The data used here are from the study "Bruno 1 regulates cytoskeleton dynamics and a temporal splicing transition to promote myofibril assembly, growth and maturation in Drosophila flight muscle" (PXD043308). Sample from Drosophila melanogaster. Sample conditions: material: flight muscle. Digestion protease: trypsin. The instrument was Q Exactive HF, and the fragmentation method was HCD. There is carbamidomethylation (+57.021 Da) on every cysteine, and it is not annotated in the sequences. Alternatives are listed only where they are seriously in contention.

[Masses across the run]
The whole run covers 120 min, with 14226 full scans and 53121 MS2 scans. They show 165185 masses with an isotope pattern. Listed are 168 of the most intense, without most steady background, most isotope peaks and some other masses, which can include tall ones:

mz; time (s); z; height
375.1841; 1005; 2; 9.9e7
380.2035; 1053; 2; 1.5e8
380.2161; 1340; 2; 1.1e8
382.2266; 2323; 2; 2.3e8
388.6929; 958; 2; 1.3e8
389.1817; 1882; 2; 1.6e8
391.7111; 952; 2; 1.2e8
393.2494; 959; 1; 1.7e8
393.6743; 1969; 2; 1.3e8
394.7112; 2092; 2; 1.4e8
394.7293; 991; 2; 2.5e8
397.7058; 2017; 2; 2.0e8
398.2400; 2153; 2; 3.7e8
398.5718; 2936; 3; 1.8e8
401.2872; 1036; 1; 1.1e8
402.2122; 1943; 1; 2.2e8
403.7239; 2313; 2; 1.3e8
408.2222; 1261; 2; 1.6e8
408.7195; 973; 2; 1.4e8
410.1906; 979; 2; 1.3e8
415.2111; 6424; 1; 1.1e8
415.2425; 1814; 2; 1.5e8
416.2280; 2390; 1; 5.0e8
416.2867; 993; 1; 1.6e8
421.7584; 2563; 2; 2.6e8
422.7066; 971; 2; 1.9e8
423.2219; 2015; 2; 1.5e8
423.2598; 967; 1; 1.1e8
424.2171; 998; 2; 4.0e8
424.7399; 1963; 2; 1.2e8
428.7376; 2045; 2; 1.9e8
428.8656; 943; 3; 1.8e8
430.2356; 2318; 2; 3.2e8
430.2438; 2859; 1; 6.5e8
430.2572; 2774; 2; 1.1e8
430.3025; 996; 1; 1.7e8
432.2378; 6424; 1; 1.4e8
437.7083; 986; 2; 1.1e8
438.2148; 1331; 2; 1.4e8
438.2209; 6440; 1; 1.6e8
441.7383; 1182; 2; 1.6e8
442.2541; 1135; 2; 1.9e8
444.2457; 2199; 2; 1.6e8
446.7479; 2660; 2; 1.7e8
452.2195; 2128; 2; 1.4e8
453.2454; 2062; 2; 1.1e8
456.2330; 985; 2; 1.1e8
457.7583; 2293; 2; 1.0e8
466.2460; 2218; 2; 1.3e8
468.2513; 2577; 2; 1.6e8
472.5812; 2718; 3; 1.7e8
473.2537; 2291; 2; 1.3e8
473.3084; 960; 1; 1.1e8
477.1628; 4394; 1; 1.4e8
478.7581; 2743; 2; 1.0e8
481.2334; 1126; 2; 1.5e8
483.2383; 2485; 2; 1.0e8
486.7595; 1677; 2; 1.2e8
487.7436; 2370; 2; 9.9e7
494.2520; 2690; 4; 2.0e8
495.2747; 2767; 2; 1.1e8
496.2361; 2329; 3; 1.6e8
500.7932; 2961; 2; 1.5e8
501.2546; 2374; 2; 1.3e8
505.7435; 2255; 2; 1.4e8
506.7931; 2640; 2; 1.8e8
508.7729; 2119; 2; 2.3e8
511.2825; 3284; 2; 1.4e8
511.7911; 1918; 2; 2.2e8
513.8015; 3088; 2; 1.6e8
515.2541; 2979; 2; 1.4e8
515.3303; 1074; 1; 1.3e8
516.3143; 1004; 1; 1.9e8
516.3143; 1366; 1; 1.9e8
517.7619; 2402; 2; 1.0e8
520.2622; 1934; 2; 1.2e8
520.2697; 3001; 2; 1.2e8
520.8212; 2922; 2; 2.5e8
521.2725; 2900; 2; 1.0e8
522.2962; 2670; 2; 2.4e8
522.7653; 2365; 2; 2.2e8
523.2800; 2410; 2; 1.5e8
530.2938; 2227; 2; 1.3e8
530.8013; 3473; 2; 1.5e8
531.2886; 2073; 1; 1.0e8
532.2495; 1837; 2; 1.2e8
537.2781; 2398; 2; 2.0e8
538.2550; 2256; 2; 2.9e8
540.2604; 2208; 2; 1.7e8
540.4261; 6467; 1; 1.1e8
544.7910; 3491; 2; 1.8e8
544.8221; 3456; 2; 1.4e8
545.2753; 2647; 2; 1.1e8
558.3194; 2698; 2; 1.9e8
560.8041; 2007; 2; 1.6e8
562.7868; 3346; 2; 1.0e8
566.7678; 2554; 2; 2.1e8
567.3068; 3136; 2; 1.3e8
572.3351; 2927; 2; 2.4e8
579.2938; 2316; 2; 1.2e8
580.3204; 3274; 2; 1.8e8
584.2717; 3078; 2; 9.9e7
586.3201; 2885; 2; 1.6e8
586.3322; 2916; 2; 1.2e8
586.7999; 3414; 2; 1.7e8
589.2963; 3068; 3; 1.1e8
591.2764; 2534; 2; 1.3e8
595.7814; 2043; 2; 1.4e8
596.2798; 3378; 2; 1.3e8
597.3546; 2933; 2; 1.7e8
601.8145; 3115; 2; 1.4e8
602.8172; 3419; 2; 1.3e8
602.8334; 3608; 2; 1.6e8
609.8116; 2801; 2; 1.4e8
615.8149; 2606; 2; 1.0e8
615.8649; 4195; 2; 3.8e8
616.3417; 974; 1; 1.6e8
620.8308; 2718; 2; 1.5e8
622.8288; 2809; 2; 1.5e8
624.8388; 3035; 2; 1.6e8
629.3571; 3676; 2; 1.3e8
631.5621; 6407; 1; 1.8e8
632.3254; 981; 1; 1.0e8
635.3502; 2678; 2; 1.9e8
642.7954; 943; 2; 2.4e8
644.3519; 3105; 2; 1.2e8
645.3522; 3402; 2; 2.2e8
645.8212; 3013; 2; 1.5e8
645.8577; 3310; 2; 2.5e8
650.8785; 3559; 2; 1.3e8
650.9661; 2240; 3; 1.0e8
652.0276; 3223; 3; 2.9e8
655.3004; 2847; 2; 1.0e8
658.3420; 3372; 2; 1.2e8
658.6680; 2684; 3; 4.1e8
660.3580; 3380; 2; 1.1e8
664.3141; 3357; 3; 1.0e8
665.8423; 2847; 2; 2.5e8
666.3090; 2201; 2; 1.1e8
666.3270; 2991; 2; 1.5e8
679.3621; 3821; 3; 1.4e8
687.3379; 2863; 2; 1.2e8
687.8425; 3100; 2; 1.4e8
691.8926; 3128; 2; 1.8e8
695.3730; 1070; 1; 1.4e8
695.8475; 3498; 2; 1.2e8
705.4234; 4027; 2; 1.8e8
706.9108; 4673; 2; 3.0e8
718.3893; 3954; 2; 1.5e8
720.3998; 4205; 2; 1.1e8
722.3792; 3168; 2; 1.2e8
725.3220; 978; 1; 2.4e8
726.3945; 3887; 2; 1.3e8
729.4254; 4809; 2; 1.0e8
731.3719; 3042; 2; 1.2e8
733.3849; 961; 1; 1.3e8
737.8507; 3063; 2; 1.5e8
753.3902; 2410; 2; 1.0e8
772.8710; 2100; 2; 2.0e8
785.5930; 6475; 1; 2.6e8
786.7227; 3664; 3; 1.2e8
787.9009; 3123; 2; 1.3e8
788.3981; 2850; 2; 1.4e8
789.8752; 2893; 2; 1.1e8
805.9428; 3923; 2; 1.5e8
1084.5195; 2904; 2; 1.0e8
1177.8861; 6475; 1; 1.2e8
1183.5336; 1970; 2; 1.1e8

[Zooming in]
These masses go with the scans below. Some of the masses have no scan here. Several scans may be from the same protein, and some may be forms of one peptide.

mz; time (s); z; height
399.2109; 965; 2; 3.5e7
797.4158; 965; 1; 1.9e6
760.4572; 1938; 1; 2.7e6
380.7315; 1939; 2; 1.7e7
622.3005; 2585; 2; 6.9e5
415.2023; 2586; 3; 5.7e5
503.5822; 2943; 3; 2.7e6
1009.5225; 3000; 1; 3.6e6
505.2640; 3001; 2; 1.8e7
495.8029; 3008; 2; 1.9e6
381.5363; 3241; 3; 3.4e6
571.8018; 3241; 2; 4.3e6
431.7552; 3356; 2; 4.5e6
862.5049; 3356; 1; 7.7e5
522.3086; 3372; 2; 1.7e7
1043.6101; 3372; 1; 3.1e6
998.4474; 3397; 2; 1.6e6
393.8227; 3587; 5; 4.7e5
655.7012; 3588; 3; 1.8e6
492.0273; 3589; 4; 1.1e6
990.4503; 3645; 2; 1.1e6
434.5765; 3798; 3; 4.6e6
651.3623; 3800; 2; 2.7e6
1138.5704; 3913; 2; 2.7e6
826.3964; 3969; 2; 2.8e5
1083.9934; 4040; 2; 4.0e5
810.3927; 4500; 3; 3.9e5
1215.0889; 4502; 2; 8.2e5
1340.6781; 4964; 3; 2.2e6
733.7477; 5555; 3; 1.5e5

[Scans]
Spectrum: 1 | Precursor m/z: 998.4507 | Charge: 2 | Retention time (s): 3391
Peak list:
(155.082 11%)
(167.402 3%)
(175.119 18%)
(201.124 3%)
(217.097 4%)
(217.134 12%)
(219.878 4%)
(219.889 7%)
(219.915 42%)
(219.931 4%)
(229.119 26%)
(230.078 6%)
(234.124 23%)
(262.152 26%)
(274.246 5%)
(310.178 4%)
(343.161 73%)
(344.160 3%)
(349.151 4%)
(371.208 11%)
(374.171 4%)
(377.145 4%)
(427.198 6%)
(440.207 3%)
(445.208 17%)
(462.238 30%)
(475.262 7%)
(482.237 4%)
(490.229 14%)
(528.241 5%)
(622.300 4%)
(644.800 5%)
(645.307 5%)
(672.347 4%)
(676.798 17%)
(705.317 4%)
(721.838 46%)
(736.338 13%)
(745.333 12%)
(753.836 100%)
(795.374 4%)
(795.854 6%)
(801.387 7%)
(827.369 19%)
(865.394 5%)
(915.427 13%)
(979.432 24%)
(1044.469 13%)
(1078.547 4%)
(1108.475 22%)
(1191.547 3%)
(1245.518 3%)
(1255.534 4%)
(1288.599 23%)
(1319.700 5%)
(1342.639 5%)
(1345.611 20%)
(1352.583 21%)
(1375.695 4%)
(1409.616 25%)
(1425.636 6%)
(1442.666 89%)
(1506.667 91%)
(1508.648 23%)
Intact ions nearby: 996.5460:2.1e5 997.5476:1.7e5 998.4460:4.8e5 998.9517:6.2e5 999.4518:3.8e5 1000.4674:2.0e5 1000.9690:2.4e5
Fragment matches: 175.119 = y1 +R, 262.152 = y2 +S, 475.262 = y4 +NV, 622.300 = y5 +M(ox), 736.338 = y6 +N, 865.394 = y7 +E, 979.432 = y8 +N, 1108.475 = y9 +E, 1255.534 = y10 +F, 1352.583 = y11 +P, 676.798 = y11(2+), 1409.616 = y12 +G, 705.317 = y12(2+), 1506.667 = y13 +P, 753.836 = y13(2+), 827.369 = y14(2+) +F, 229.119 = b2 +LD, 343.161 = b3 +N, 490.229 = b4 +F, 672.347 = y6-64, 801.387 = y7-64, 915.427 = y8-64, 1044.469 = y9-64, 1191.547 = y10-64, 1288.599 = y11-64, 644.800 = y11-64(2+), 1345.611 = y12-64, 1442.666 = y13-64, 721.838 = y13-64(2+), 745.333 = y13-17(2+), 795.374 = y14-64(2+), 201.124 = a2, 462.238 = a4, 155.082 = internal-PG, 230.078 = internal-DN, 374.171 = internal-PFE, 377.145 = internal-DNF, 645.307 = y11-64(2+) M+1
Suggested sequence: LDNFPGPFENENM(ox)NVSR
Assignment confidence: 0.99
Other candidates: none close

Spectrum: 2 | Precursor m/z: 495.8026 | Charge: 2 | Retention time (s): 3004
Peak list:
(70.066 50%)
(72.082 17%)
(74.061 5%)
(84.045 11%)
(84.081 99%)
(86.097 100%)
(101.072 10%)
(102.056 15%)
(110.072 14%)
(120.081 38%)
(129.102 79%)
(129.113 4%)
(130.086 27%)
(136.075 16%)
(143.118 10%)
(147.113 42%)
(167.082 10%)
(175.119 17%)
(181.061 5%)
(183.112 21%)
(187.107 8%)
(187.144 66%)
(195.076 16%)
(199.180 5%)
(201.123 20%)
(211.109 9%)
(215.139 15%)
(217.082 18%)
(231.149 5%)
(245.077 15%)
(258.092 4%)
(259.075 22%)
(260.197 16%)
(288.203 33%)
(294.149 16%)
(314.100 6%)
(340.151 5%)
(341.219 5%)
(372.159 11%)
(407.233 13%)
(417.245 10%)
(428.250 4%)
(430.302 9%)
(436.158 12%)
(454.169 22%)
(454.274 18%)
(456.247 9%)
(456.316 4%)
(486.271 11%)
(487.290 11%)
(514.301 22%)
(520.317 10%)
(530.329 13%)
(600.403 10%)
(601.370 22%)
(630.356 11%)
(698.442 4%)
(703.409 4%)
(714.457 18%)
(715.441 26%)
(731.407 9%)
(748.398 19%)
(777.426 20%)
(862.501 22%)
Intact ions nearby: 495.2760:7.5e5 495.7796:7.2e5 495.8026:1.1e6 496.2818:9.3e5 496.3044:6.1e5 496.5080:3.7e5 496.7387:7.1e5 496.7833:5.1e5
Fragment matches: 147.113 = y1 +K, 260.197 = y2 +I, 430.302 = y4 +GL, 600.403 = y6 +GI, 862.501 = y8 +FD, 731.407 = b7, 129.102 = y1-18, 130.086 = y1-17, 703.409 = a7, 487.290 = parent-17(2+), 341.219 = internal-GIGL, 84.081 = imm. K-17, 86.097 = imm. L/I, 120.081 = imm. F
Suggested sequence: KFDGIGLIK
Assignment confidence: 0.99
Other candidates: none close

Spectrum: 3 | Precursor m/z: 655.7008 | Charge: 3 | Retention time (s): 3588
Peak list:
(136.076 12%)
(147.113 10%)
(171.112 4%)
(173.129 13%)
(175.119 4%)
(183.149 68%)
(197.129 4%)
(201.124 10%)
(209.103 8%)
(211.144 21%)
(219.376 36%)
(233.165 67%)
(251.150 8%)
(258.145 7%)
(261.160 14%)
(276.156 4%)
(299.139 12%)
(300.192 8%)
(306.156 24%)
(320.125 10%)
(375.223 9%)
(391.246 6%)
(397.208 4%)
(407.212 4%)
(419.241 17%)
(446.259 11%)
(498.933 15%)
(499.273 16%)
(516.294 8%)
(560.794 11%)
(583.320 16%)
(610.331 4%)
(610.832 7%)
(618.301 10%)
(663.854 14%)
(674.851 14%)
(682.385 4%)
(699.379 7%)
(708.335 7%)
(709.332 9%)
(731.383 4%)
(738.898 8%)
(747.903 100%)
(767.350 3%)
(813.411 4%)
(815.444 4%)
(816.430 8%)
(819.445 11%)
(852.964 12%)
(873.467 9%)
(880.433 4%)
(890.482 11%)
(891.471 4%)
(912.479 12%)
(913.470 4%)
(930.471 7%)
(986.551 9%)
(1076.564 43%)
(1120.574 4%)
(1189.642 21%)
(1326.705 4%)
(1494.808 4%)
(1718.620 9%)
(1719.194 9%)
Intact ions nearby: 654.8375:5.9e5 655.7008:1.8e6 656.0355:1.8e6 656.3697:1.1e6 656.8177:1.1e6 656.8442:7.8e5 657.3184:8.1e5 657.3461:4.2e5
Fragment matches: 147.113 = y1 +K, 276.156 = y2 +E, 375.223 = y3 +V, 446.259 = y4 +A, 583.320 = y5 +H, 682.385 = y6 +V, 819.445 = y7 +H, 890.482 = y8 +A, 1076.564 = y9 +W, 1189.642 = y10 +I, 1326.705 = y11 +H, 663.854 = y11(2+), 699.379 = y12(2+) +A, 1494.808 = y13 +P, 747.903 = y13(2+), 852.964 = y15(2+) +PI, 261.160 = b2 +FL, 258.145 = y2-18, 873.467 = y8-17, 738.898 = y13-18(2+), 233.165 = a2, 171.112 = internal-AV, 183.149 = internal-LP-28, 209.103 = internal-AH, 211.144 = internal-LP, 251.150 = internal-HI, 306.156 = internal-PAH, 419.241 = internal-IPAH, 516.294 = internal-PIPAH
Suggested sequence: FLPIPAHIWAHVHAVEK
Assignment confidence: 0.99
Other candidates: none close

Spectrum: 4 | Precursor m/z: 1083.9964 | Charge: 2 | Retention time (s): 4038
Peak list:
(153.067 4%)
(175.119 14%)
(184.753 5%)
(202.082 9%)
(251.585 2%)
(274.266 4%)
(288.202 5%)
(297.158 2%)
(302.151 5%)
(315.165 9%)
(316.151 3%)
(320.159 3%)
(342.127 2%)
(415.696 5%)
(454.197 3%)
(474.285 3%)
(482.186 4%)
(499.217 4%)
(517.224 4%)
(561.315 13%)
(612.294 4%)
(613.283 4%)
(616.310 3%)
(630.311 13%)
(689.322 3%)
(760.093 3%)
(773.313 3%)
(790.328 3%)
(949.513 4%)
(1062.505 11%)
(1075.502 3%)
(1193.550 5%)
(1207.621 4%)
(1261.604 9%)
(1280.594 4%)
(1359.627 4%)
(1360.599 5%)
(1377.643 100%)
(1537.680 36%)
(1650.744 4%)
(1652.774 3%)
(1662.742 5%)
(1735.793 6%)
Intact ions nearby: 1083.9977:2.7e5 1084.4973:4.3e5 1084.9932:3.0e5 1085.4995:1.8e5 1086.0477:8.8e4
Fragment matches: 175.119 = y1 +R, 288.202 = y2 +L, 474.285 = y3 +W, 561.315 = y4 +S, 1062.505 = y8, 1193.550 = y9 +M, 1280.594 = y10 +S, 1377.643 = y11 +P, 689.322 = y11(2+), 1537.680 = y12 +C, 1650.744 = y13 +L, 316.151 = b3 +SDL, 517.224 = b5 +SN, 630.311 = b6 +L, 790.328 = b7 +C, 1359.627 = y11-18, 1360.599 = y11-17, 499.217 = b5-18, 612.294 = b6-18, 613.283 = b6-17, 773.313 = b7-17, 202.082 = internal-SN, 297.158 = internal-LSN-18, 315.165 = internal-LSN
Suggested sequence: SDLSNLCPSMCNQVSWLR
Assignment confidence: 0.99
Other candidates: none close

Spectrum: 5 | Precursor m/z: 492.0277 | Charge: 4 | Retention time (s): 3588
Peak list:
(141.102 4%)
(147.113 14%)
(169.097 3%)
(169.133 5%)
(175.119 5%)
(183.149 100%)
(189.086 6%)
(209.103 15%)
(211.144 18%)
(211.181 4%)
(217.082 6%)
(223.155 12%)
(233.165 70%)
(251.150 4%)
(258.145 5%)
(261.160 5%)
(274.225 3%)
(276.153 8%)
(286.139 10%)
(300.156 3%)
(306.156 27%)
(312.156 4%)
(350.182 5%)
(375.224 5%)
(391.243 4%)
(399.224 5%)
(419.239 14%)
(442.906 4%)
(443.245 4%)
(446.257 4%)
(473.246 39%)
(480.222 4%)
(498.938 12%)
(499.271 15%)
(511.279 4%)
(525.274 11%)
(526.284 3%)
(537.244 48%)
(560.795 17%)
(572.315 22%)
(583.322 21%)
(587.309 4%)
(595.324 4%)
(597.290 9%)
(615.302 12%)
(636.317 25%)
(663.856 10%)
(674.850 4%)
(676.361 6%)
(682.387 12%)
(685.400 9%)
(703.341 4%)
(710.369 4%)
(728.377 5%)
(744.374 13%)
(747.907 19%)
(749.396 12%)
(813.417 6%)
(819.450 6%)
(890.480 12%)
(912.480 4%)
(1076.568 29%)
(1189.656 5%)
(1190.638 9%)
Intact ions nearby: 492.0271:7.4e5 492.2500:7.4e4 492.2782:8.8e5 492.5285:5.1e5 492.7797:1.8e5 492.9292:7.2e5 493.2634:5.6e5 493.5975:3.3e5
The same neutral mass as scan 3, at another charge and at about the same time. Shared peaks include scan 3's y5, y6, y7, y8, y9, y10, y11(2+) and y13(2+).
Fragment matches: 147.113 = y1 +K, 276.153 = y2 +E, 375.224 = y3 +V, 446.257 = y4 +A, 583.322 = y5 +H, 682.387 = y6 +V, 819.450 = y7 +H, 890.480 = y8 +A, 1076.568 = y9 +W, 1189.656 = y10 +I, 595.324 = y10(2+), 663.856 = y11(2+) +H, 442.906 = y11(3+), 747.907 = y13(2+) +PA, 498.938 = y13(3+), 261.160 = b2 +FL, 258.145 = y2-18, 233.165 = a2, 300.156 = internal-AVE, 306.156 = internal-PAH, 419.239 = internal-IPAH, 676.361 = internal-PAHIWA, 443.245 = y11(3+) M+1, 499.271 = y13(3+) M+1
Suggested sequence: FLPIPAHIWAHVHAVEK
Assignment confidence: 0.99
Other candidates: none close
Probably co-isolated: SEIGEVLLVGGM(ox)TR [z=3] - 175.119 = y1, 217.082 = b2, 480.222 = y4, 537.244 = y5, 615.302 = b6, 636.317 = y6, 728.377 = b7, 749.396 = y7

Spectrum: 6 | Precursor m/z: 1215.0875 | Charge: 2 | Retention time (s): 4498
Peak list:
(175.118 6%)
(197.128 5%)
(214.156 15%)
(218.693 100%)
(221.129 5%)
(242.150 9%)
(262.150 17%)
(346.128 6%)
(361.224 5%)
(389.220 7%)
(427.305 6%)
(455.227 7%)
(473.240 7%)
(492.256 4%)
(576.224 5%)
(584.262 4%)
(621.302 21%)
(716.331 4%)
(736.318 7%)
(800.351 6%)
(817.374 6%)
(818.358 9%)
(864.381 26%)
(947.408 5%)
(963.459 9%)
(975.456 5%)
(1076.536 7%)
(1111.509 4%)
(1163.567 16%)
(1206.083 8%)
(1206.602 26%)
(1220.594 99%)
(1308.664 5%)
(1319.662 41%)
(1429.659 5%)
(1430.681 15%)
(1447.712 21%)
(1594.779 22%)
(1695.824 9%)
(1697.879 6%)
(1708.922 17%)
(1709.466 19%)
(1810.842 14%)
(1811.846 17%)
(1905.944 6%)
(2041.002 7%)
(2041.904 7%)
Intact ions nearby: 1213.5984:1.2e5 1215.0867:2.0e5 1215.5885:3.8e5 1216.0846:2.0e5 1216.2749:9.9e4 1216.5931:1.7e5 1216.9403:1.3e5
Fragment matches: 175.118 = y1 +R, 262.150 = y2 +S, 361.224 = y3 +V, 492.256 = y4 +M, 621.302 = y5 +E, 736.318 = y6 +D, 864.381 = y7 +Q, 963.459 = y8 +V, 1076.536 = y9 +L, 1163.567 = y10 +S, 1220.594 = y11 +G, 1319.662 = y12 +V, 1447.712 = y13 +Q, 1594.779 = y14 +F, 1695.824 = y15 +T, 1810.842 = y16 +D, 242.150 = b2 +QL, 389.220 = b3 +F, 1430.681 = y13-17, 473.240 = b4-17, 716.331 = b6-18, 817.374 = b7-18, 818.358 = b7-17, 214.156 = a2, 1206.083 = parent-18(2+), 1811.846 = y16 M+1
Suggested sequence: QLFTEDTFQVGSLVQDEMVSR
Assignment confidence: 0.99
Other candidates: none close

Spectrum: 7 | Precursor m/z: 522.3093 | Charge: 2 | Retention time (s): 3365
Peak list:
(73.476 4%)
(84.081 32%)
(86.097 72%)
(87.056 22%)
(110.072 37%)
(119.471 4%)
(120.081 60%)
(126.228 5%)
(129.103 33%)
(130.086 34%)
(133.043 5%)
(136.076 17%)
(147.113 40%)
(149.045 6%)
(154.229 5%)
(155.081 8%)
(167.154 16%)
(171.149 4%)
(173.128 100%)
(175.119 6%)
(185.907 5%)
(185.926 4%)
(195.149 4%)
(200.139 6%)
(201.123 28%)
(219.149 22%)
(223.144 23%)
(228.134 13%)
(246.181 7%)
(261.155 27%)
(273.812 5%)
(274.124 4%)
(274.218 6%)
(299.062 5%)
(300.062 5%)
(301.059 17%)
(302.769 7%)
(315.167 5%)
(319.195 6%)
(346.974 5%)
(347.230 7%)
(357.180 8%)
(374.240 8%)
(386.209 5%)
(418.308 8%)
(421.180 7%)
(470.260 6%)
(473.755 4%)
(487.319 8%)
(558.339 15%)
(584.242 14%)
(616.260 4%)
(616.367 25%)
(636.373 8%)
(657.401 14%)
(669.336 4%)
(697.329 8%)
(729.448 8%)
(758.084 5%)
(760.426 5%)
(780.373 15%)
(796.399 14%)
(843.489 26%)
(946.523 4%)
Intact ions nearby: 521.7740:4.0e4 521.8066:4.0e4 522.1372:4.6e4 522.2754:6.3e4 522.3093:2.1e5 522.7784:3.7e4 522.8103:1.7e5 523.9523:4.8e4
Fragment matches: 147.113 = y1 +K, 261.155 = y3 +GG, 374.240 = y4 +I, 487.319 = y5 +L, 616.367 = y6 +E, 729.448 = y7 +I, 843.489 = y8 +N, 201.123 = b2 +SL, 315.167 = b3 +N, 129.103 = y1-18, 130.086 = y1-17, 173.128 = a2, 200.139 = internal-LN-28, 228.134 = internal-LN, 470.260 = internal-LNIE, 84.081 = imm. K-17, 86.097 = imm. L/I, 87.056 = imm. N
Suggested sequence: SLNIELIGGK
Assignment confidence: 0.99
Other candidates: none close

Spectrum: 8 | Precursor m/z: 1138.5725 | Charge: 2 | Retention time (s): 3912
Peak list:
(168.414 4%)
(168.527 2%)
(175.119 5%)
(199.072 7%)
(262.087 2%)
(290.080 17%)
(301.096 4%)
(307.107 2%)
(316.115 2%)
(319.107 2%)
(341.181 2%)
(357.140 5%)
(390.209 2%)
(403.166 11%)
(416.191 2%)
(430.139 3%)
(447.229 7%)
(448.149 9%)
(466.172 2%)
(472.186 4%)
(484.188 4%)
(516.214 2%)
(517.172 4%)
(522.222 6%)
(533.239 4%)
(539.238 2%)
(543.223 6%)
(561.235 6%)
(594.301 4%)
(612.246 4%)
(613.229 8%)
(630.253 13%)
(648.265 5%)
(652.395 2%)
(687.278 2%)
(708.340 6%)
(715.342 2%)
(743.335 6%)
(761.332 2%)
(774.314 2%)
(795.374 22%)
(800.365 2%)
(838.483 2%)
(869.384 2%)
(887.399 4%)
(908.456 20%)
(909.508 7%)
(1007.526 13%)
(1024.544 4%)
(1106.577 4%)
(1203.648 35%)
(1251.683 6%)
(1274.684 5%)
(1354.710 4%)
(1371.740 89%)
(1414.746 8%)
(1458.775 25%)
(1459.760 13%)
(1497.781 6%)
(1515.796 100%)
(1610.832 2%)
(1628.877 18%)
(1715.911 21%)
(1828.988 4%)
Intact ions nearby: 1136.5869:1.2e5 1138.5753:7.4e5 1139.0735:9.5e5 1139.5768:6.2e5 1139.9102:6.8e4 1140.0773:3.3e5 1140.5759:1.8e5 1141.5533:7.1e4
Fragment matches: 175.119 = y1 +R, 390.209 = y3 +SQ, 447.229 = y4 +G, 594.301 = y5 +F, 708.340 = y6 +N, 795.374 = y7 +S, 908.456 = y8 +I, 1007.526 = y9 +V, 1203.648 = y11 +PV, 1274.684 = y12 +A, 1371.740 = y13 +P, 1458.775 = y14 +S, 1515.796 = y15 +G, 1628.877 = y16 +I, 1715.911 = y17 +S, 1828.988 = y18 +L, 319.107 = b3 +GTC, 448.149 = b4 +E, 561.235 = b5 +L, 648.265 = b6 +S, 1354.710 = y13-17, 1497.781 = y15-18, 301.096 = b3-18, 430.139 = b4-18, 543.223 = b5-18, 630.253 = b6-18, 743.335 = b7-18, 800.365 = b8-18, 887.399 = b9-18, 533.239 = a5, 262.087 = internal-TC, 290.080 = internal-CE, 403.166 = internal-CEL
Suggested sequence: GTCELSIGSPAPVVISNFGSQR
Assignment confidence: 0.99
Other candidates: none close
Probably co-isolated: AEDMSNLTYLNDASVLHNLR [z=2] - 316.115 = b3, 838.483 = y7, 1251.683 = y11, 1414.746 = y12

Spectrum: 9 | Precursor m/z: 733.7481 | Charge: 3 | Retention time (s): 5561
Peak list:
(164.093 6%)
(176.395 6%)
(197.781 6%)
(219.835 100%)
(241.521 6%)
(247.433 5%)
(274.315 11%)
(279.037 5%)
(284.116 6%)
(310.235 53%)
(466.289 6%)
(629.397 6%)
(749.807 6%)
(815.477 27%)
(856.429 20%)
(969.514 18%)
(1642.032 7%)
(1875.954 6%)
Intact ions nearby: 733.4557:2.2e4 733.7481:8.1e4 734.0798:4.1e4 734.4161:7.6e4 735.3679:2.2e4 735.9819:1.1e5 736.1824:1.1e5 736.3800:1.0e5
Fragment matches: 629.397 = y5, 815.477 = y6 +W, 856.429 = b7, 969.514 = b8 +L
Suggested sequence: HLVVYEDLLTTVWLEVLR via the M+1 peak
Assignment confidence: 0.60
Other candidates: anything else, 0.40

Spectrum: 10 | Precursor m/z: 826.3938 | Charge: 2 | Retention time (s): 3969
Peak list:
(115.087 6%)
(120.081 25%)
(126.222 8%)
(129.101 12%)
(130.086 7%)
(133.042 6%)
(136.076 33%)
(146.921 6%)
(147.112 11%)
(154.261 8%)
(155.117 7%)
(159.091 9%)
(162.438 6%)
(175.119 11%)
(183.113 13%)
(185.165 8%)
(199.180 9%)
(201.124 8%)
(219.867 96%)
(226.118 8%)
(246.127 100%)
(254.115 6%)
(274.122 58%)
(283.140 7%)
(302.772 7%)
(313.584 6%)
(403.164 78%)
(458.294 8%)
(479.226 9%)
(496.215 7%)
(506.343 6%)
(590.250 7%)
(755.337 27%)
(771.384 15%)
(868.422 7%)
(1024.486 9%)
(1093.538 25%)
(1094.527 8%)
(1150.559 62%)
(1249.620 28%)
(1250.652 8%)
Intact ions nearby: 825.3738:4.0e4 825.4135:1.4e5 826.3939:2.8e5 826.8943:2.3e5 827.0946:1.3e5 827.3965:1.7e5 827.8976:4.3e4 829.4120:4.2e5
Fragment matches: 147.112 = y1 +K, 479.226 = y4 +SMN, 755.337 = y6 +FE, 868.422 = y7 +L, 1093.538 = y9 +PQ, 1150.559 = y10 +G, 1249.620 = y11 +V, 274.122 = b2 +CL, 403.164 = b3 +E, 129.101 = y1-18, 130.086 = y1-17, 133.042 = a1, 246.127 = a2, 226.118 = internal-PQ, 283.140 = internal-GPQ, 120.081 = imm. F
Suggested sequence: CLEVGPQLFESMNK
Assignment confidence: 0.99
Other candidates: none close

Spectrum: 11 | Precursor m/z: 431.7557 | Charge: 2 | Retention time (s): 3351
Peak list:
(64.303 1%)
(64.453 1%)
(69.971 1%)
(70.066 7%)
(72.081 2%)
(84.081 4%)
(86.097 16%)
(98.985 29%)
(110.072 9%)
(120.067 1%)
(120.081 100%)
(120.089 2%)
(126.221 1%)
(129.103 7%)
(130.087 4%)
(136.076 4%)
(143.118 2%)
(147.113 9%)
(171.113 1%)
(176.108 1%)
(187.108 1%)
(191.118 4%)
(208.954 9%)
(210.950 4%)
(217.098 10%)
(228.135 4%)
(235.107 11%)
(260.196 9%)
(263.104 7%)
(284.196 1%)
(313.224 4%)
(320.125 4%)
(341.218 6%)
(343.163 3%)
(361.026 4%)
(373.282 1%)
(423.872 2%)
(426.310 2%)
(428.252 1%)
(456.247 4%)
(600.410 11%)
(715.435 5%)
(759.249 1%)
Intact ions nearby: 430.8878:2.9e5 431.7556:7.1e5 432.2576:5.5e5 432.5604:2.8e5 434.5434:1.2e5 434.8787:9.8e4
Relative to scan 2, the neutral mass is about 128.09 Da lighter. Shared peaks include that scan's y1, y2 and y6.
Fragment matches: 147.113 = y1 +K, 260.196 = y2 +I, 373.282 = y3 +L, 600.410 = y6 +GIG, 715.435 = y7 +D, 263.104 = b2 +FD, 320.125 = b3 +G, 129.103 = y1-18, 130.087 = y1-17, 235.107 = a2, 143.118 = internal-GI-28, 171.113 = internal-GI, 228.135 = internal-GIG, 284.196 = internal-IGL, 341.218 = internal-GIGL, 343.163 = internal-DGIG, 84.081 = imm. K-17, 86.097 = imm. L/I, 120.081 = imm. F
Suggested sequence: FDGIGLIK
Assignment confidence: 0.99
Other candidates: none close

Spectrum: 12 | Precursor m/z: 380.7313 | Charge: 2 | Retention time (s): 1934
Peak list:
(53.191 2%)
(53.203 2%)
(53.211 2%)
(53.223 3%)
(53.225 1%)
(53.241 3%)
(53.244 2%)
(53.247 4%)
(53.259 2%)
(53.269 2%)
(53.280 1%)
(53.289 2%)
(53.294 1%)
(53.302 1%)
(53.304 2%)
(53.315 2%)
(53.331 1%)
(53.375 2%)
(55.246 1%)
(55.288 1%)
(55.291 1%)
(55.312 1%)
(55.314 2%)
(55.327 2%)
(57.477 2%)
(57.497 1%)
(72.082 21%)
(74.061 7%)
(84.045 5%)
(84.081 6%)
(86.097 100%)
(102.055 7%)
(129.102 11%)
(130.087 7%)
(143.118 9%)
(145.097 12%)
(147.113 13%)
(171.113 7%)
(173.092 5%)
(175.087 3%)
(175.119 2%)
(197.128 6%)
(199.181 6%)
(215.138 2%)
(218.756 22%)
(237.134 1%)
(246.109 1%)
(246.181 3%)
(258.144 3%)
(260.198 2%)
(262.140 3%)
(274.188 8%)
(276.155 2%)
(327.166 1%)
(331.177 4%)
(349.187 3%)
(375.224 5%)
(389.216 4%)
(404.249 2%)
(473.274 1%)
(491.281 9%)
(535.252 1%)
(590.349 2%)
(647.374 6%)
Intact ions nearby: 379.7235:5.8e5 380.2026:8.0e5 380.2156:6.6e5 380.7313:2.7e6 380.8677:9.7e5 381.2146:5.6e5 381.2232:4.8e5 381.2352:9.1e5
Fragment matches: 147.113 = y1 +K, 246.181 = y2 +V, 404.249 = y4 +GT, 491.281 = y5 +S, 590.349 = y6 +V, 647.374 = y7 +G, 171.113 = b2 +LG, 129.102 = y1-18, 130.087 = y1-17, 473.274 = y5-18, 143.118 = a2, 246.109 = internal-SGT, 258.144 = internal-GTV, 72.082 = imm. V, 74.061 = imm. T, 84.081 = imm. K-17, 86.097 = imm. L/I
Suggested sequence: LGVSGTVK
Assignment confidence: 0.99
Other candidates: none close

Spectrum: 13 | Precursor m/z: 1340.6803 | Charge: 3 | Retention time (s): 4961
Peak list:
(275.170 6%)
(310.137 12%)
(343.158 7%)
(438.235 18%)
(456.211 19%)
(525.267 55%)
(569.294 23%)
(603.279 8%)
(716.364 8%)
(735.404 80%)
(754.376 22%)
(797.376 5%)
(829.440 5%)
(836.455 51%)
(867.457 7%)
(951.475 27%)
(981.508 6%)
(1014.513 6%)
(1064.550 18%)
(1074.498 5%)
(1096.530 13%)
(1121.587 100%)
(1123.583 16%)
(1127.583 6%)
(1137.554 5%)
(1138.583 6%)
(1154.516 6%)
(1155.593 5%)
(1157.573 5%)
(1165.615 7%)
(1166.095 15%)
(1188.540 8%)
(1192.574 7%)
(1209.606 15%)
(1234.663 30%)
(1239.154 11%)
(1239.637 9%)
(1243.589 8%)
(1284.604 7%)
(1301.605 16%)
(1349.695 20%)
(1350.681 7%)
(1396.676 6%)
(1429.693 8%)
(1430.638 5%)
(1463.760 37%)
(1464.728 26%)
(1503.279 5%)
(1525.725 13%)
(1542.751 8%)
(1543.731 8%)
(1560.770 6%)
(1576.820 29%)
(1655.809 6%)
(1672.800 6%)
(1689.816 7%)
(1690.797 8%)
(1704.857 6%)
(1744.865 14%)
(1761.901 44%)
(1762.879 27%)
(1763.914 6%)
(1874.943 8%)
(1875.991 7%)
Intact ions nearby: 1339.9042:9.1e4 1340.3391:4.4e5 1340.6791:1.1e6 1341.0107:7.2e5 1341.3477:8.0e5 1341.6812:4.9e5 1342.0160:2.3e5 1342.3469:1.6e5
Fragment matches: 275.170 = y2 +QK, 438.235 = y3 +Y, 525.267 = y4 +S, 735.404 = y6 +PI, 836.455 = y7 +T, 951.475 = y8 +D, 1064.550 = y9 +L, 1121.587 = y10 +G, 1234.663 = y11 +I, 1349.695 = y12 +D, 1463.760 = y13 +N, 1576.820 = y14 +L, 1704.857 = y15 +Q, 1761.901 = y16 +G, 1165.615 = y21(2+), 1239.154 = y22(2+) +F, 1074.498 = b9, 1188.540 = b10 +N, 1301.605 = b11 +I, 1429.693 = b12 +Q, 1542.751 = b13 +I, 1689.816 = b14 +F, 1744.865 = y16-17, 1350.681 = y24-18(2+), 1464.728 = y26-17(2+), 1284.604 = b11-17, 1525.725 = b13-17, 1672.800 = b14-17, 343.158 = internal-LND, 456.211 = internal-PETQ, 569.294 = internal-PETQL
Suggested sequence: YIGYTTNFNNIQIFPETQLGQLNDIGLDTPISYQK via the M+1 peak
Assignment confidence: 0.85
Other candidates: YIGYTTNFNNIQIFPETQ(deam)LGQLNDIGLDTPISYQK, 0.10
Deamidation and a 13C precursor both add about 1 Da.

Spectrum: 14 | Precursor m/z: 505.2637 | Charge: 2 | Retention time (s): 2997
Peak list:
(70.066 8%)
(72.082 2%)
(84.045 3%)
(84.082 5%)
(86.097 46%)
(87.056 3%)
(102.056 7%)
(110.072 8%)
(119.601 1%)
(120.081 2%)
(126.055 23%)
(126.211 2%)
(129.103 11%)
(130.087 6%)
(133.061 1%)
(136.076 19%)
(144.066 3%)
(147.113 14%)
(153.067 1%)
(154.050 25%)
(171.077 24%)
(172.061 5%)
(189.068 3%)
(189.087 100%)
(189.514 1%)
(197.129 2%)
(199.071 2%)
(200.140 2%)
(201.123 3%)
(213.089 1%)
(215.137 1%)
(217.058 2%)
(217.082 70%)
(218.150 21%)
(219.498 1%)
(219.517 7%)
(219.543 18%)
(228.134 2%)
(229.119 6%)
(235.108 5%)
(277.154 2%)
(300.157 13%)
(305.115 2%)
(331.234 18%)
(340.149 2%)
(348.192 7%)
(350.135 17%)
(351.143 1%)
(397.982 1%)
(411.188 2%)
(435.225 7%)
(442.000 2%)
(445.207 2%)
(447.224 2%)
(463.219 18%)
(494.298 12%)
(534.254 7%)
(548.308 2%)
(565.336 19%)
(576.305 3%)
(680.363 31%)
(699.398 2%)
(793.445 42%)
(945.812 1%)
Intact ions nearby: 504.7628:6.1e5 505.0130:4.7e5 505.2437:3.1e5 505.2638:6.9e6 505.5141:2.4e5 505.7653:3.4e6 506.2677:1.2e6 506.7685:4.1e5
Fragment matches: 147.113 = y1 +K, 218.150 = y2 +A, 331.234 = y3 +L, 494.298 = y4 +Y, 565.336 = y5 +A, 680.363 = y6 +D, 793.445 = y7 +L, 217.082 = b2 +SE, 129.103 = y1-18, 130.087 = y1-17, 200.140 = y2-18, 201.123 = y2-17, 548.308 = y5-17, 199.071 = b2-18, 189.087 = a2, 229.119 = internal-LD, 235.108 = internal-AY, 277.154 = internal-YL, 300.157 = internal-LDA, 348.192 = internal-AYL, 350.135 = internal-DAY, 463.219 = internal-LDAY, 84.045 = imm. E-18, 84.082 = imm. K-17, 86.097 = imm. L/I, 102.056 = imm. E, 136.076 = imm. Y
Suggested sequence: SELDAYLAK
Assignment confidence: 0.99
Other candidates: none close

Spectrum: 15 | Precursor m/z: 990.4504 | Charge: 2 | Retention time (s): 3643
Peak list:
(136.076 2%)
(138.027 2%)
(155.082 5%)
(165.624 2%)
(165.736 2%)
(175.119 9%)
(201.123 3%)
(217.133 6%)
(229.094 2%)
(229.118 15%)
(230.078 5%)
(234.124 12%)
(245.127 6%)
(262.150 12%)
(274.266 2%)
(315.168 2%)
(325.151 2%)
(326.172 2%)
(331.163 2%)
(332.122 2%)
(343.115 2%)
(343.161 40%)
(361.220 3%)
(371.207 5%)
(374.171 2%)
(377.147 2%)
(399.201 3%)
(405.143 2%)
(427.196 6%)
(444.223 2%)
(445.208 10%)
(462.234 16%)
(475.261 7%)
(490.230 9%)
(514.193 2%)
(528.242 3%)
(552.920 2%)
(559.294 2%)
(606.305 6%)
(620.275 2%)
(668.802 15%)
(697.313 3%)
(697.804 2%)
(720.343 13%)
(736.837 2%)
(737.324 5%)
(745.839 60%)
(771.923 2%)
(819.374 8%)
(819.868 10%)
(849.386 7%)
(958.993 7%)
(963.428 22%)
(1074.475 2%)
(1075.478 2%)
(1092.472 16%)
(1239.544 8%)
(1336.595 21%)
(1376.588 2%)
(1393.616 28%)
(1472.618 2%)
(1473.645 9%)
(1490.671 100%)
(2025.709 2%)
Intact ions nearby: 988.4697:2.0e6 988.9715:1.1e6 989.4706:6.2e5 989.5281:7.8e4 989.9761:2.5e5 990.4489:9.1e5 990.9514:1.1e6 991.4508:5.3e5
Against scan 1, the neutral mass is about 16.00 Da lighter. Recurring here: that scan's b2, b3, b4, y1, y2 and y4. Moved by the same mass: scan 1's y5 to 606.305, y6 to 720.343, y7 to 849.386, y8 to 963.428, y9 to 1092.472.
Fragment matches: 175.119 = y1 +R, 262.150 = y2 +S, 361.220 = y3 +V, 475.261 = y4 +N, 606.305 = y5 +M, 720.343 = y6 +N, 849.386 = y7 +E, 963.428 = y8 +N, 1092.472 = y9 +E, 1239.544 = y10 +F, 620.275 = y10(2+), 1336.595 = y11 +P, 668.802 = y11(2+), 1393.616 = y12 +G, 697.313 = y12(2+), 1490.671 = y13 +P, 745.839 = y13(2+), 819.374 = y14(2+) +F, 229.118 = b2 +LD, 343.161 = b3 +N, 490.230 = b4 +F, 245.127 = y2-17, 1376.588 = y12-17, 1473.645 = y13-17, 736.837 = y13-18(2+), 737.324 = y13-17(2+), 325.151 = b3-18, 201.123 = a2, 315.168 = a3, 462.234 = a4, 155.082 = internal-PG, 230.078 = internal-DN, 374.171 = internal-PFE, 377.147 = internal-DNF, 399.201 = internal-FPGP, 528.242 = internal-PGPFE, 819.868 = y14(2+) M+1
Suggested sequence: LDNFPGPFENENMNVSR
Assignment confidence: 0.99
Other candidates: none close

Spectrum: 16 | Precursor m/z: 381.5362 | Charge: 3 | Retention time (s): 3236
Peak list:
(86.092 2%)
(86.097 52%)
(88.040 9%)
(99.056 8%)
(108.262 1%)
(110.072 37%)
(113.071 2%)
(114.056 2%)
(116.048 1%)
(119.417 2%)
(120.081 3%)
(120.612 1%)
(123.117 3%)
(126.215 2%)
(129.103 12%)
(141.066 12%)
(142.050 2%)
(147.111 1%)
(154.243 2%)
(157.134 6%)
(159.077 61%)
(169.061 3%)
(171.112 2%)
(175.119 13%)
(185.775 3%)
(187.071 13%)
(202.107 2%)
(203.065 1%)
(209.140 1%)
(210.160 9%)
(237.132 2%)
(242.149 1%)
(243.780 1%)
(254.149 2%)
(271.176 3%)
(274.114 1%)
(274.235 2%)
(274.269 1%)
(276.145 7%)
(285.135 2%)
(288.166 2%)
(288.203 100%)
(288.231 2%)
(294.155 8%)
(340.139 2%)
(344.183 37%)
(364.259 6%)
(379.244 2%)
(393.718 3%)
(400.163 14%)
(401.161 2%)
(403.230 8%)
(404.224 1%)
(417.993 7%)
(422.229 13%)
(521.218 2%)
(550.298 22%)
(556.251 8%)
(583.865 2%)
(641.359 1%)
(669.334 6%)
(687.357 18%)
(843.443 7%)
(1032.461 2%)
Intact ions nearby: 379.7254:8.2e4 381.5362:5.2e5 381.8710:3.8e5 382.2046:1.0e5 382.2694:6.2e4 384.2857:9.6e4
Fragment matches: 175.119 = y1 +R, 288.203 = y2 +I, 403.230 = y3 +D, 550.298 = y4 +F, 687.357 = y5 +H, 344.183 = y5(2+), 393.718 = y6(2+) +V, 843.443 = y7 +G, 422.229 = y7(2+), 187.071 = b2 +DA, 271.176 = y2-17, 169.061 = b2-18, 88.040 = a1, 159.077 = a2, 171.112 = internal-IG, 242.149 = internal-AIG, 285.135 = internal-HF, 294.155 = internal-GVH, 400.163 = internal-HFD, 86.097 = imm. L/I, 110.072 = imm. H, 120.081 = imm. F
Suggested sequence: DAIGVHFDIR
Assignment confidence: 0.99
Other candidates: none close

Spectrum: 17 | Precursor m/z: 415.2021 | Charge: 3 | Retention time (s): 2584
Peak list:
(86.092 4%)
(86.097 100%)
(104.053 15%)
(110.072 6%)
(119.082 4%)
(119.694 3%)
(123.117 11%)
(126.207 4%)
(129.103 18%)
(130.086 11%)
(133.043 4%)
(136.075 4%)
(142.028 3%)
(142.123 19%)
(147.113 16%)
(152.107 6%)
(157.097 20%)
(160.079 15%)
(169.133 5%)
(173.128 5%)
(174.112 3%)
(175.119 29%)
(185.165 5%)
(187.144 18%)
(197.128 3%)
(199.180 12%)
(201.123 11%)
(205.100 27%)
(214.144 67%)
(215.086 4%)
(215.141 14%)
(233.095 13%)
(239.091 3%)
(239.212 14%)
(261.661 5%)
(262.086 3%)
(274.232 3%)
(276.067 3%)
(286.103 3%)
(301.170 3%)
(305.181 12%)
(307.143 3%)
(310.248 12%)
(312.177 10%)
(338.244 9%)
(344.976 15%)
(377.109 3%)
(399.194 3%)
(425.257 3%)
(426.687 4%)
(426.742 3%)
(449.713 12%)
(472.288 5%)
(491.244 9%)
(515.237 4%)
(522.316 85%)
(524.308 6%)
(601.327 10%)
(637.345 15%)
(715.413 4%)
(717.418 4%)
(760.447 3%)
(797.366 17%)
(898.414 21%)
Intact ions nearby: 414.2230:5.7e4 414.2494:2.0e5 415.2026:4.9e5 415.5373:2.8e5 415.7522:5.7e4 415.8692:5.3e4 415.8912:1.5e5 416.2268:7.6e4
Fragment matches: 175.119 = y1 +R, 312.177 = y2 +H, 425.257 = y3 +I, 522.316 = y4 +P, 261.661 = y4(2+), 637.345 = y5 +D, 797.366 = y6 +C, 399.194 = y6(2+), 898.414 = y7 +T, 449.713 = y7(2+), 515.237 = y8(2+) +M, 215.141 = b2 +LT, 197.128 = b2-18, 187.144 = a2, 205.100 = internal-TM-28, 215.086 = internal-TM-18, 233.095 = internal-TM, 262.086 = internal-TC, 276.067 = internal-CD, 377.109 = internal-TCD, 86.097 = imm. L/I, 104.053 = imm. M, 110.072 = imm. H, 133.043 = imm. C(cam)
Suggested sequence: LTMTCDPIHR
Assignment confidence: 0.99
Other candidates: none close

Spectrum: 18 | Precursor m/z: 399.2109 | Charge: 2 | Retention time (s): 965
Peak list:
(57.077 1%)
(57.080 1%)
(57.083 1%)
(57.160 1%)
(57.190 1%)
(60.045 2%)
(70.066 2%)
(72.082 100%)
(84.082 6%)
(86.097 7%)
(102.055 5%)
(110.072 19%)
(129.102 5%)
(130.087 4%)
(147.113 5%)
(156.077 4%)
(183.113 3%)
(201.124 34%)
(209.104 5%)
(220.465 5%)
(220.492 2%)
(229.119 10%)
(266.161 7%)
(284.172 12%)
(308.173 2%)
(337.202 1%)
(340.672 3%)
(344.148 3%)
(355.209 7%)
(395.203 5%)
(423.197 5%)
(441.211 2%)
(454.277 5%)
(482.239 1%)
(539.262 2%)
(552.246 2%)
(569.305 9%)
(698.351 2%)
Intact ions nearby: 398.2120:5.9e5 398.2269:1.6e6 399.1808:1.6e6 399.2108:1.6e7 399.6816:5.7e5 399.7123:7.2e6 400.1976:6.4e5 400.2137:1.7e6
Fragment matches: 147.113 = y1 +K, 284.172 = y2 +H, 355.209 = y3 +A, 454.277 = y4 +V, 569.305 = y5 +D, 698.351 = y6 +E, 229.119 = b2 +VE, 344.148 = b3 +D, 129.102 = y1-18, 130.087 = y1-17, 266.161 = y2-18, 337.202 = y3-18, 340.672 = y6-18(2+), 201.124 = a2, 209.104 = internal-AH, 308.173 = internal-VAH, 423.197 = internal-DVAH, 72.082 = imm. V, 84.082 = imm. K-17, 102.055 = imm. E, 110.072 = imm. H
Suggested sequence: VEDVAHK
Assignment confidence: 0.99
Other candidates: none close

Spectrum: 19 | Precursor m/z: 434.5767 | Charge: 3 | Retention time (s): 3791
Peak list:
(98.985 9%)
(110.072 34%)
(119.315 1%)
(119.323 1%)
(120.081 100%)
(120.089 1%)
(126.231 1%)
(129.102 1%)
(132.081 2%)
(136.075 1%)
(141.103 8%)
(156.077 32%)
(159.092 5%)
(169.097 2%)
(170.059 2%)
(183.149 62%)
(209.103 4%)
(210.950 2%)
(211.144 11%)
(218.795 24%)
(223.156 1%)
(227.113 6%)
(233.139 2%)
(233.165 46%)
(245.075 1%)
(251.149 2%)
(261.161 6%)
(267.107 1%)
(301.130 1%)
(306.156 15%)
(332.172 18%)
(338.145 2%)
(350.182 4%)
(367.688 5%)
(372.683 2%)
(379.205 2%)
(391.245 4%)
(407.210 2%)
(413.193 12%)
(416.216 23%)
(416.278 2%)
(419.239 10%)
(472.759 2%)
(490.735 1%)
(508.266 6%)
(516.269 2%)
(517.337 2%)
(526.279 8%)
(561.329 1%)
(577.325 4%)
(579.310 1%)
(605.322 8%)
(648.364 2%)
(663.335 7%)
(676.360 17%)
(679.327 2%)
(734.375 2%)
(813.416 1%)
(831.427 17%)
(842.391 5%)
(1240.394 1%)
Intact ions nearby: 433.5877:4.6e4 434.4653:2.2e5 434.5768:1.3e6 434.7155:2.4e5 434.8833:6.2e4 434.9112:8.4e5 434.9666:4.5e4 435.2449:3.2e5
Relative to scan 3, the neutral mass is about 663.37 Da lighter. Recurring here: that scan's b2. Moved by the same mass: scan 3's y7 to 156.077 (y1 here), y8 to 227.113 (y2 here), y9 to 413.193 (y3 here), y10 to 526.279 (y4 here), y11 to 663.335 (y5 here).
Fragment matches: 156.077 = y1 +H, 227.113 = y2 +A, 413.193 = y3 +W, 526.279 = y4 +I, 663.335 = y5 +H, 332.172 = y5(2+), 734.375 = y6 +A, 367.688 = y6(2+), 831.427 = y7 +P, 416.216 = y7(2+), 472.759 = y8(2+) +I, 261.161 = b2 +FL, 209.103 = y2-18, 508.266 = y4-18, 233.165 = a2, 141.103 = internal-PA-28, 169.097 = internal-PA, 183.149 = internal-LP-28, 211.144 = internal-LP, 223.156 = internal-HI-28, 251.149 = internal-HI, 306.156 = internal-PAH, 419.239 = internal-IPAH, 605.322 = internal-PAHIW, 676.360 = internal-PAHIWA, 110.072 = imm. H, 120.081 = imm. F, 159.092 = imm. W
Suggested sequence: FLPIPAHIWAH
Assignment confidence: 0.99
Other candidates: none close

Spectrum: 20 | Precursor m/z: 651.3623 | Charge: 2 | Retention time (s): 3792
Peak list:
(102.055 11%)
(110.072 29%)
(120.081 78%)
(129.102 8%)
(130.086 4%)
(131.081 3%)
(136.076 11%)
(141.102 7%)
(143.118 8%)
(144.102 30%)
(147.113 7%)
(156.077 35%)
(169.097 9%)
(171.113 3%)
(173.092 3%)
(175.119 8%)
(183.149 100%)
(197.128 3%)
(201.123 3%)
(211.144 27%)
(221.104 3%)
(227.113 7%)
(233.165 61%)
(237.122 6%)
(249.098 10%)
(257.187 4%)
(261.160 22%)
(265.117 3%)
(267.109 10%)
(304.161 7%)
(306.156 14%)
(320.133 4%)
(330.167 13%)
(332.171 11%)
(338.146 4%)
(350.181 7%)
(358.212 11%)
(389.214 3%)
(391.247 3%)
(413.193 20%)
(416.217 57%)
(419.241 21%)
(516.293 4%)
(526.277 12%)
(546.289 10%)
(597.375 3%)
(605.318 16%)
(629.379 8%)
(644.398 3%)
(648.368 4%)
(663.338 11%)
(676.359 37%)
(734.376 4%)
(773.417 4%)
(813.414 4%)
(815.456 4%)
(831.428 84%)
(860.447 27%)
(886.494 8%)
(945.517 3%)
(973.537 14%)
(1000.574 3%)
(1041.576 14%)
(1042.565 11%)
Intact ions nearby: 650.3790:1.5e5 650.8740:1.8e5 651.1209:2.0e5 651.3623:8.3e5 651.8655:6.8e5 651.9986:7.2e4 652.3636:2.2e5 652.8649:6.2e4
Same neutral mass as scan 19, at another charge and at about the same time. Shared peaks include that scan's y2, y3, y4, y5, y5(2+), y6, y7 and y7(2+).
Fragment matches: 156.077 = y1 +H, 227.113 = y2 +A, 413.193 = y3 +W, 526.277 = y4 +I, 663.338 = y5 +H, 332.171 = y5(2+), 734.376 = y6 +A, 831.428 = y7 +P, 416.217 = y7(2+), 1041.576 = y9 +PI, 261.160 = b2 +FL, 358.212 = b3 +P, 233.165 = a2, 141.102 = internal-PA-28, 169.097 = internal-PA, 183.149 = internal-LP-28, 211.144 = internal-LP, 306.156 = internal-PAH, 419.241 = internal-IPAH, 516.293 = internal-PIPAH, 605.318 = internal-PAHIW, 629.379 = internal-PIPAHI, 676.359 = internal-PAHIWA, 110.072 = imm. H, 120.081 = imm. F
Suggested sequence: FLPIPAHIWAH
Assignment confidence: 0.99
Other candidates: none close

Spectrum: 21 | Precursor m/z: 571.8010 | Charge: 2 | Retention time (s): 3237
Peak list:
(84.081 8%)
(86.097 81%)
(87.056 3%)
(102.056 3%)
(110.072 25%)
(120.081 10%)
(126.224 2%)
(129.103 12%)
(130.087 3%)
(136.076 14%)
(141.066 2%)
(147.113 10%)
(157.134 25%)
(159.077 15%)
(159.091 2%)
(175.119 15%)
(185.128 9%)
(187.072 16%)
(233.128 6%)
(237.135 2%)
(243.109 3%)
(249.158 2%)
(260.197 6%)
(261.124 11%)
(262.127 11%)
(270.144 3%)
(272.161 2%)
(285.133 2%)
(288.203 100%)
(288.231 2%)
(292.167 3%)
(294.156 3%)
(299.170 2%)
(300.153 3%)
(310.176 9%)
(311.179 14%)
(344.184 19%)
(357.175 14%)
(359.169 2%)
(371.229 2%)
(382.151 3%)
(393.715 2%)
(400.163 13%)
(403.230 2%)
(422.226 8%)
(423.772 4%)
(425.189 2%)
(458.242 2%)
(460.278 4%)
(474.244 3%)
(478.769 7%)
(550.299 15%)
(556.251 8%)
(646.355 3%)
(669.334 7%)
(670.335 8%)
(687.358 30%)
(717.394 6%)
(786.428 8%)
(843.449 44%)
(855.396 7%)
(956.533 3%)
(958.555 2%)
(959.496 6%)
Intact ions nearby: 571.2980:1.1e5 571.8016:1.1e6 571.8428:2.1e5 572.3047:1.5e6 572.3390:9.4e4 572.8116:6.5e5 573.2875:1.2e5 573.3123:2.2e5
Same neutral mass as scan 16, in a different charge state and at about the same time. Shared peaks include that scan's y2, y3, y4, y5, y5(2+), y6(2+), y7 and y7(2+).
Fragment matches: 175.119 = y1 +R, 288.203 = y2 +I, 403.230 = y3 +D, 550.299 = y4 +F, 687.358 = y5 +H, 344.184 = y5(2+), 786.428 = y6 +V, 393.715 = y6(2+), 843.449 = y7 +G, 422.226 = y7(2+), 956.533 = y8 +I, 478.769 = y8(2+), 187.072 = b2 +DA, 300.153 = b3 +I, 357.175 = b4 +G, 855.396 = b8, 670.335 = y5-17, 159.077 = a2, 272.161 = a3, 157.134 = internal-AI-28, 185.128 = internal-AI, 237.135 = internal-VH, 285.133 = internal-HF, 294.156 = internal-GVH, 400.163 = internal-HFD, 86.097 = imm. L/I, 110.072 = imm. H, 120.081 = imm. F
Suggested sequence: DAIGVHFDIR
Assignment confidence: 0.99
Other candidates: none close

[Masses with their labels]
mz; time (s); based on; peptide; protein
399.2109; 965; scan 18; VEDVAHK; GH20802p (Q9W3L4)
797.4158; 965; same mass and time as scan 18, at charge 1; VEDVAHK; GH20802p (Q9W3L4)
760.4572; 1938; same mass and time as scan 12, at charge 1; LGVSGTVK; GH20802p (Q9W3L4)
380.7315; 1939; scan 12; LGVSGTVK; GH20802p (Q9W3L4)
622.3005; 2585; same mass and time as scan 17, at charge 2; LTMTCDPIHR; GH20802p (Q9W3L4)
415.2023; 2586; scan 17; LTMTCDPIHR; GH20802p (Q9W3L4)
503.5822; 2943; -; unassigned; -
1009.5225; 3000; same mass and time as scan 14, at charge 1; SELDAYLAK; GH20802p (Q9W3L4)
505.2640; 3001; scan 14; SELDAYLAK; GH20802p (Q9W3L4)
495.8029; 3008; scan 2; KFDGIGLIK; GH20802p (Q9W3L4)
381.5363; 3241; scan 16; DAIGVHFDIR; GH20802p (Q9W3L4)
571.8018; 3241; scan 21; DAIGVHFDIR; GH20802p (Q9W3L4)
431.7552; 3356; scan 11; FDGIGLIK; GH20802p (Q9W3L4)
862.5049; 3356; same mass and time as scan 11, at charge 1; FDGIGLIK; GH20802p (Q9W3L4)
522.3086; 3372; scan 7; SLNIELIGGK; GH20802p (Q9W3L4)
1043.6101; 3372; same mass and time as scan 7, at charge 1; SLNIELIGGK; GH20802p (Q9W3L4)
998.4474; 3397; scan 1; LDNFPGPFENENM(ox)NVSR; GH20802p (Q9W3L4)
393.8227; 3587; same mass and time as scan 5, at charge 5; FLPIPAHIWAHVHAVEK; GH20802p (Q9W3L4)
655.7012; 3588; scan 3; FLPIPAHIWAHVHAVEK; GH20802p (Q9W3L4)
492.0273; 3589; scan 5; FLPIPAHIWAHVHAVEK; GH20802p (Q9W3L4)
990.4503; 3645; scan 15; LDNFPGPFENENMNVSR; GH20802p (Q9W3L4)
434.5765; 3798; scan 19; FLPIPAHIWAH; GH20802p (Q9W3L4)
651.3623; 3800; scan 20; FLPIPAHIWAH; GH20802p (Q9W3L4)
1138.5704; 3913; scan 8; GTCELSIGSPAPVVISNFGSQR; GH20802p (Q9W3L4)
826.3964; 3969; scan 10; CLEVGPQLFESMNK; GH20802p (Q9W3L4)
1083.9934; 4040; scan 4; SDLSNLCPSMCNQVSWLR; GH20802p (Q9W3L4)
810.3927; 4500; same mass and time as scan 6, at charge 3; QLFTEDTFQVGSLVQDEMVSR; GH20802p (Q9W3L4)
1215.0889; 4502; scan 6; QLFTEDTFQVGSLVQDEMVSR; GH20802p (Q9W3L4)
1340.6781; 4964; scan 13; YIGYTTNFNNIQIFPETQLGQLNDIGLDTPISYQK via the M+1 peak; GH20802p (Q9W3L4)
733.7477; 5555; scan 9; HLVVYEDLLTTVWLEVLR via the M+1 peak (uncertain); GH20802p (Q9W3L4), if the peptide is right

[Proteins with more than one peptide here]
- Scans 1, 2, 3, 4, 5, 6, 7, 8, 10, 11, 12, 13, 14, 15, 16, 17, 18, 19, 20 and 21: 16 peptides of GH20802p (Dmel\CG2233, Q9W3L4). These scans cover residues 23-44, 90-99, 114-127, 141-149, 164-198, 207-215, 218-238, 269-286, 300-326, 346-363 and 384-407 of its 414 residues. Scan 9 may belong here too.